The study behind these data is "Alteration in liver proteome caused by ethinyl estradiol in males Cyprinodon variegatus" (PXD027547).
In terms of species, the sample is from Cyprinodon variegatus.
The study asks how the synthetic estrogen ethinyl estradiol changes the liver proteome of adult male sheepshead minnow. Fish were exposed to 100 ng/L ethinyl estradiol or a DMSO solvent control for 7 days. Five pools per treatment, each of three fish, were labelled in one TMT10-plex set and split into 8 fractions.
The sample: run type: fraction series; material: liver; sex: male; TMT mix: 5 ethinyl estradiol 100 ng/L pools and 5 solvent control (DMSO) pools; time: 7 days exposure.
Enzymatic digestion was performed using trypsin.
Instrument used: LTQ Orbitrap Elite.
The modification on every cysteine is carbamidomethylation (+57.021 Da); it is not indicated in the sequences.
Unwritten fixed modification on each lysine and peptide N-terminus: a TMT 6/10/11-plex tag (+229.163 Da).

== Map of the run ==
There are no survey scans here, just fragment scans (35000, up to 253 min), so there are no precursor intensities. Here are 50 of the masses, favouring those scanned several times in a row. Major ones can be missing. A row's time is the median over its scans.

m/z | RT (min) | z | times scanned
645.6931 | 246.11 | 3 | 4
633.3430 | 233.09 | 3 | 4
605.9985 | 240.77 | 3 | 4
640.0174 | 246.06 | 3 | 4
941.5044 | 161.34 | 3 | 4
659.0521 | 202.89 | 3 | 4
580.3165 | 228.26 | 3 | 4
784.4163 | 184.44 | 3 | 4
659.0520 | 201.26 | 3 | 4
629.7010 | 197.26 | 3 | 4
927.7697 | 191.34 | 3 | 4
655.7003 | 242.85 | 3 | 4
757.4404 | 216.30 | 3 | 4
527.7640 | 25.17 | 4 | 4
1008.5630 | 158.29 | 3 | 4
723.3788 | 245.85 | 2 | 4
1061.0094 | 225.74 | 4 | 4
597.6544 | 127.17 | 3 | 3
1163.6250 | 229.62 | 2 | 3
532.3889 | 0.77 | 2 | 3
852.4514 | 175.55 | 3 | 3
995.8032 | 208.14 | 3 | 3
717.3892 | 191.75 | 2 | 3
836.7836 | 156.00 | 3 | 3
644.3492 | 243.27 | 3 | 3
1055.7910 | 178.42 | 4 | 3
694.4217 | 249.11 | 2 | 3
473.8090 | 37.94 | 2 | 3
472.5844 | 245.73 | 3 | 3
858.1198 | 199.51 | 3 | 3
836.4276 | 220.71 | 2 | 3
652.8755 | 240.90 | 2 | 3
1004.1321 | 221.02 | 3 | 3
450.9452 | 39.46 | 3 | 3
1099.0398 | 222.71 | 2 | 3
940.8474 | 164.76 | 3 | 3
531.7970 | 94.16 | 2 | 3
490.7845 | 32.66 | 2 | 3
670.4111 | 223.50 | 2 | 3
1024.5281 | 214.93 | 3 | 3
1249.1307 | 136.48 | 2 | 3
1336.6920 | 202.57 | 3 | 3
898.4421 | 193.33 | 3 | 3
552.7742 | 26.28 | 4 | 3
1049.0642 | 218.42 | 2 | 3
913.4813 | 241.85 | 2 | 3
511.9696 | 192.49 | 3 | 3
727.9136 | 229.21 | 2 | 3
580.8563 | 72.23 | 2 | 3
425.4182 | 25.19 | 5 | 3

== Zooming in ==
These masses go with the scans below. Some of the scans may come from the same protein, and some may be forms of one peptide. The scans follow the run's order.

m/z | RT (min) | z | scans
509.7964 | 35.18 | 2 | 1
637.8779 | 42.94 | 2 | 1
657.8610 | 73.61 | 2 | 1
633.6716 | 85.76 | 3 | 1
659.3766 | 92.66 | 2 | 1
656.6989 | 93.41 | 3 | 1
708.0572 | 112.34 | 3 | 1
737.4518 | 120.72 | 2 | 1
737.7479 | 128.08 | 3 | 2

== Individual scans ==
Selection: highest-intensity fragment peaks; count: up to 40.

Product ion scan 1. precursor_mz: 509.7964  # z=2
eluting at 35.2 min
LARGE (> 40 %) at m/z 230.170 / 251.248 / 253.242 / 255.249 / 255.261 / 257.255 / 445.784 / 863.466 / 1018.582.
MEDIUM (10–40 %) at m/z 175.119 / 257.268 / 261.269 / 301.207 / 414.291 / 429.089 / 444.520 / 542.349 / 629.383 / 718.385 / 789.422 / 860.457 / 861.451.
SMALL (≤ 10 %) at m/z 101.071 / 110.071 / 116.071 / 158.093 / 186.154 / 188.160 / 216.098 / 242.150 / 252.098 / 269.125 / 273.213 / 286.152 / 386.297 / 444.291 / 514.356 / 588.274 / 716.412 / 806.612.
Assigned peaks:
- 175.119: y1
- 718.385: y6
- 301.207: b1
- 414.291: b2
- 542.349: b3
- 629.383: b4
- 716.412: b5
- 158.093: y1-NH3
- 286.152: y2-NH3
- 588.274: y5-NH3
- 273.213: a1
- 386.297: a2
- 514.356: a3
- 1018.582: precursor
- 101.071: Q immonium
- 230.170: whole tag
Match: AIQSSQR
ID confidence: 0.90
Source protein: U8 snoRNA-decapping enzyme (A0A3Q2D9W1)

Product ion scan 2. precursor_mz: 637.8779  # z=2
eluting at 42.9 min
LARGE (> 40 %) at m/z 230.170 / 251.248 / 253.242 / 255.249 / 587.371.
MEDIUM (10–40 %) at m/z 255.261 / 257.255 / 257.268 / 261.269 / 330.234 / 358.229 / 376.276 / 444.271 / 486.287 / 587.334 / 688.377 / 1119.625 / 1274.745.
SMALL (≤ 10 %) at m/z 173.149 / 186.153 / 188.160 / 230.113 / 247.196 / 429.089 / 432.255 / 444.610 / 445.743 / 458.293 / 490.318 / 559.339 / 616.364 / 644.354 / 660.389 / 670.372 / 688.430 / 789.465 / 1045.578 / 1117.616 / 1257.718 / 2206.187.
Assigned peaks:
- 376.276: y1
- 490.318: y2
- 587.371: y3
- 789.465: y5
- 358.229: b1
- 486.287: b2
- 587.334: b3
- 688.377: b4
- 670.372: b4-H2O
- 330.234: a1
- 458.293: a2
- 559.339: a3
- 660.389: a4
- 1274.745: precursor
- 230.170: whole tag
Match: QQTTPNK
ID confidence: 0.99
Source protein: Alanine--tRNA ligase (AARS, A0A3Q2FR60)

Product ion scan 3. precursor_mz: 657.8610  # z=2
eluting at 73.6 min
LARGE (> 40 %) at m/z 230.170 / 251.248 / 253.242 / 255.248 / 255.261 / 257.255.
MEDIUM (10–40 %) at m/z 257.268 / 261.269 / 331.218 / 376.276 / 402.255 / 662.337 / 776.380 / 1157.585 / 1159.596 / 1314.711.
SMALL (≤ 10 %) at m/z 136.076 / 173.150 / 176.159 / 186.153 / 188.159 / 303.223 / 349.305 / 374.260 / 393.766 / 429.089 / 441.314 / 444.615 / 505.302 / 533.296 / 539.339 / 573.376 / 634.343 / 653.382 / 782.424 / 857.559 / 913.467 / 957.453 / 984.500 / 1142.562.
Assigned peaks:
- 376.276: y1
- 539.339: y2
- 653.382: y3
- 782.424: y4
- 913.467: y5
- 984.500: y6
- 331.218: b1
- 402.255: b2
- 533.296: b3
- 662.337: b4
- 776.380: b5
- 303.223: a1
- 374.260: a2
- 505.302: a3
- 634.343: a4
- 1314.711: precursor
- 136.076: Y immonium
- 230.170: whole tag
Match: TAMENYK
ID confidence: 0.99
Source protein: Peroxisomal trans-2-enoyl-CoA reductase (A0A3Q2D9Y5)

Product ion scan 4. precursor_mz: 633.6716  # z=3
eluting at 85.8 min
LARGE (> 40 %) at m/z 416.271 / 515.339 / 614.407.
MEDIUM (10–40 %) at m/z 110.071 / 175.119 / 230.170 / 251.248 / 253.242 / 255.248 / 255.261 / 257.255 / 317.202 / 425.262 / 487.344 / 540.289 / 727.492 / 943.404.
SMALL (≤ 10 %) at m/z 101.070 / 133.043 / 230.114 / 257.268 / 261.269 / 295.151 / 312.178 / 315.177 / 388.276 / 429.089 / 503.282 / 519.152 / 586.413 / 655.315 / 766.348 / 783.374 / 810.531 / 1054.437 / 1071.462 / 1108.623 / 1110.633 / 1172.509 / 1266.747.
Assigned peaks:
- 175.119: y1
- 312.178: y2
- 425.262: y3
- 540.289: y4
- 655.315: y5
- 783.374: y6
- 943.404: y7
- 1071.462: y8
- 1172.509: y9
- 317.202: b1
- 416.271: b2
- 515.339: b3
- 614.407: b4
- 727.492: b5
- 295.151: y2-NH3
- 766.348: y6-NH3
- 1054.437: y8-NH3
- 810.531: b6-H2O
- 388.276: a2
- 487.344: a3
- 586.413: a4
- 230.114: int. TQ
- 519.152: int. CQDD
- 101.070: Q immonium
- 110.071: H immonium
- 133.043: C(cam) immonium
- 230.170: whole tag
Match: SVVVITQCQDDLHR
ID confidence: 0.99
Source protein: NAD-dependent protein deacylase sirtuin-5, mitochondrial (SIRT5, A0A3Q2G5X5)

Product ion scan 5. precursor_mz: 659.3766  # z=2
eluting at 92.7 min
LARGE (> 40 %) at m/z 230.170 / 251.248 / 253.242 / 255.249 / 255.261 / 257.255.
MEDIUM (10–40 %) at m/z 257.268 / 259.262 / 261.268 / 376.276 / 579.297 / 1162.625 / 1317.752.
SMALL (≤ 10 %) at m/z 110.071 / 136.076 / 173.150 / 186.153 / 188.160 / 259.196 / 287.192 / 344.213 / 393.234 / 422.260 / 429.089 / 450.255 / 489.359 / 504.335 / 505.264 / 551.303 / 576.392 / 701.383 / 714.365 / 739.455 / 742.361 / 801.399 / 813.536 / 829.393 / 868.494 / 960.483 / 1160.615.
Assigned peaks:
- 376.276: y1
- 489.359: y2
- 576.392: y3
- 739.455: y4
- 868.494: y5
- 287.192: b1
- 450.255: b2
- 579.297: b3
- 742.361: b4
- 829.393: b5
- 259.196: a1
- 422.260: a2
- 551.303: a3
- 714.365: a4
- 801.399: a5
- 1317.752: precursor
- 136.076: Y immonium
- 230.170: whole tag
Match: GYEYSLK
ID confidence: 0.90
Source protein: Microfibril associated protein 4 (A0A3Q2CUR8)

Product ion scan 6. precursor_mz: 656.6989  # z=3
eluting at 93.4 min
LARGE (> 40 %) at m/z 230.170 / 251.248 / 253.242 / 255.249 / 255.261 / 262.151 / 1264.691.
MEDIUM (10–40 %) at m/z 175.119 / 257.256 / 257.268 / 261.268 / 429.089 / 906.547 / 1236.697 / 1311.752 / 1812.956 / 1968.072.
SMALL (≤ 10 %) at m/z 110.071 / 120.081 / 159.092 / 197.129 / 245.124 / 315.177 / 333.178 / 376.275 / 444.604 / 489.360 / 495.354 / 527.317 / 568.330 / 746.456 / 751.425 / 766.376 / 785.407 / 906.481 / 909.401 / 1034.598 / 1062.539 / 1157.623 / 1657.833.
Assigned peaks:
- 175.119: y1
- 262.151: y2
- 1062.539: y9
- 906.547: b4
- 1034.598: b5
- 568.330: b6(2+)
- 1264.691: b7
- 245.124: y2-NH3
- 1236.697: a7
- 1968.072: precursor
- 120.081: F immonium
- 230.170: whole tag
Match: FKGDQTEILTDSR
ID confidence: 0.99
Source protein: FAST kinase domain-containing protein 4 (A0A3Q2GGB6)

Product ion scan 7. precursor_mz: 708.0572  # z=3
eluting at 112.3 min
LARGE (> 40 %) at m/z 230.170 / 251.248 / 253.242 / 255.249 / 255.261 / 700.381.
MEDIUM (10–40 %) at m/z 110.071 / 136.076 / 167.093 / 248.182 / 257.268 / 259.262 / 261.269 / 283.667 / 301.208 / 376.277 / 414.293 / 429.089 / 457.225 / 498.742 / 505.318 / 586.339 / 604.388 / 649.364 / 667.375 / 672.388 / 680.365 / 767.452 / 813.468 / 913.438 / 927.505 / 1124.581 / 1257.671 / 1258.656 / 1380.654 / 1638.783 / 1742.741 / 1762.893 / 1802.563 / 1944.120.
Assigned peaks:
- 376.277: y1
- 505.318: y2
- 604.388: y3
- 767.452: y4
- 586.339: b3
- 700.381: b4
- 813.468: b5
- 927.505: b6
- 1762.893: y13-NH3
- 1124.581: b8-H2O
- 672.388: a4
- 136.076: Y immonium
- 230.170: whole tag
Match: IENNINQSVNYVEK
ID confidence: 0.99
Source protein: Syntaxin 4 (A0A3Q2CW42)

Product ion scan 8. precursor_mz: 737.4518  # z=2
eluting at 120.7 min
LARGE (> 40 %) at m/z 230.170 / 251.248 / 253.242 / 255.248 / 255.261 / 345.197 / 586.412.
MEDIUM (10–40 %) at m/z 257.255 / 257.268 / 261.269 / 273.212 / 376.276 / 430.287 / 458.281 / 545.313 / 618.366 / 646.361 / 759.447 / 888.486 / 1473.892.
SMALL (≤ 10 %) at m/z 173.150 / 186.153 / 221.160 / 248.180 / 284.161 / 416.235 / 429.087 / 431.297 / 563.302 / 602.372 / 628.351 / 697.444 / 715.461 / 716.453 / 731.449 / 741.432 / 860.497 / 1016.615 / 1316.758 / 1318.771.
Assigned peaks:
- 376.276: y1
- 586.412: y3
- 715.461: y4
- 1016.615: y7
- 345.197: b1
- 458.281: b2
- 545.313: b3
- 646.361: b4
- 759.447: b5
- 888.486: b6
- 697.444: y4-H2O
- 628.351: b4-H2O
- 741.432: b5-H2O
- 430.287: a2
- 618.366: a4
- 731.449: a5
- 860.497: a6
- 1473.892: precursor
- 230.170: whole tag
Match: DISTLEPLK
ID confidence: 0.35
Lower-ranked matches: DLSTIEPLK (prob. 0.30); DLSTLEPLK (prob. 0.30)
Leucine and isoleucine cannot be told apart here.
Source protein: Acidic leucine-rich nuclear phosphoprotein 32 family member (A0A3Q2FUR7)

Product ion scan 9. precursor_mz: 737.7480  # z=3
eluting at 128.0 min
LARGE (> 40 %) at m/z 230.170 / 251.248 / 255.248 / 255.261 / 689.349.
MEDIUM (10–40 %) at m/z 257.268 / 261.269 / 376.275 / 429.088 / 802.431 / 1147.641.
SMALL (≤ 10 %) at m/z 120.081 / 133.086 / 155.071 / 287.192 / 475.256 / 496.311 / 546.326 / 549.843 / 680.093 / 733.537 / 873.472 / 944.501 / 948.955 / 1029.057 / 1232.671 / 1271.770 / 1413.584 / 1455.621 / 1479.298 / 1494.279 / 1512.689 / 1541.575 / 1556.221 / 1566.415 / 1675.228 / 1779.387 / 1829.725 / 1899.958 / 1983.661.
Assigned peaks:
- 376.275: y1
- 733.537: y2
- 496.311: y4(2+)
- 287.192: b1
- 475.256: b3
- 689.349: b5
- 802.431: b6
- 873.472: b7
- 944.501: b8
- 120.081: F immonium
- 230.170: whole tag
Match: GMGVDLAAFEEEKK
ID confidence: 0.99
Source protein: Alanine--tRNA ligase (AARS, A0A3Q2FR60)

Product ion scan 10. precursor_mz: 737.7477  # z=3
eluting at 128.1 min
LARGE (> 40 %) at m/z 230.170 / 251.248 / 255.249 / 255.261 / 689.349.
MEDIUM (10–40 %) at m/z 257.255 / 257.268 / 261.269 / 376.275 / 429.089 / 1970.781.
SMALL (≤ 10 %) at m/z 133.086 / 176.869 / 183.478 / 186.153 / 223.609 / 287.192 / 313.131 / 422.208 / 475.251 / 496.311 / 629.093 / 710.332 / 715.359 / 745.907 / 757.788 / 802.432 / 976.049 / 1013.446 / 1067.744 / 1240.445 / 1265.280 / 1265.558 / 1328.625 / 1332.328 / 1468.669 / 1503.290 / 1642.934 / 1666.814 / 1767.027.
Same precursor as scan 9 and at about the same time. Recurring here: scan 9's b1, b3, b5, b6, y1 and y4(2+).
Assigned peaks:
- 376.275: y1
- 496.311: y4(2+)
- 287.192: b1
- 475.251: b3
- 689.349: b5
- 802.432: b6
- 230.170: whole tag
Match: GMGVDLAAFEEEKK
ID confidence: 0.90
Source protein: Alanine--tRNA ligase (AARS, A0A3Q2FR60)

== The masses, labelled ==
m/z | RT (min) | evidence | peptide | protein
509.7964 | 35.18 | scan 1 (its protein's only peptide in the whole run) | AIQSSQR | U8 snoRNA-decapping enzyme (A0A3Q2D9W1) (rests on one peptide)
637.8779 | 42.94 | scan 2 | QQTTPNK | AARS
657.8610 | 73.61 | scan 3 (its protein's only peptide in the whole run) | TAMENYK | Peroxisomal trans-2-enoyl-CoA reductase (A0A3Q2D9Y5) (rests on one peptide)
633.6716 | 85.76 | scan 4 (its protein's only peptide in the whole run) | SVVVITQCQDDLHR | SIRT5 (rests on one peptide)
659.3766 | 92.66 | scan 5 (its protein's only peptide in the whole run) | GYEYSLK | Microfibril associated protein 4 (A0A3Q2CUR8) (rests on one peptide)
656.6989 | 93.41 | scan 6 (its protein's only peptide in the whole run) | FKGDQTEILTDSR | FAST kinase domain-containing protein 4 (A0A3Q2GGB6) (rests on one peptide)
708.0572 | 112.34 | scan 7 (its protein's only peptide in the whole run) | IENNINQSVNYVEK | Syntaxin 4 (A0A3Q2CW42) (rests on one peptide)
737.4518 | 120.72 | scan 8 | DISTLEPLK (I or L uncertain) | Acidic leucine-rich nuclear phosphoprotein 32 family member (A0A3Q2FUR7)
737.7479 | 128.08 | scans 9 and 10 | GMGVDLAAFEEEKK | AARS

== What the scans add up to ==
- Scans 2, 9 and 10: 2 peptides of Alanine--tRNA ligase (AARS, A0A3Q2FR60). These scans cover residues 282-295 and 632-638 of its 815 residues.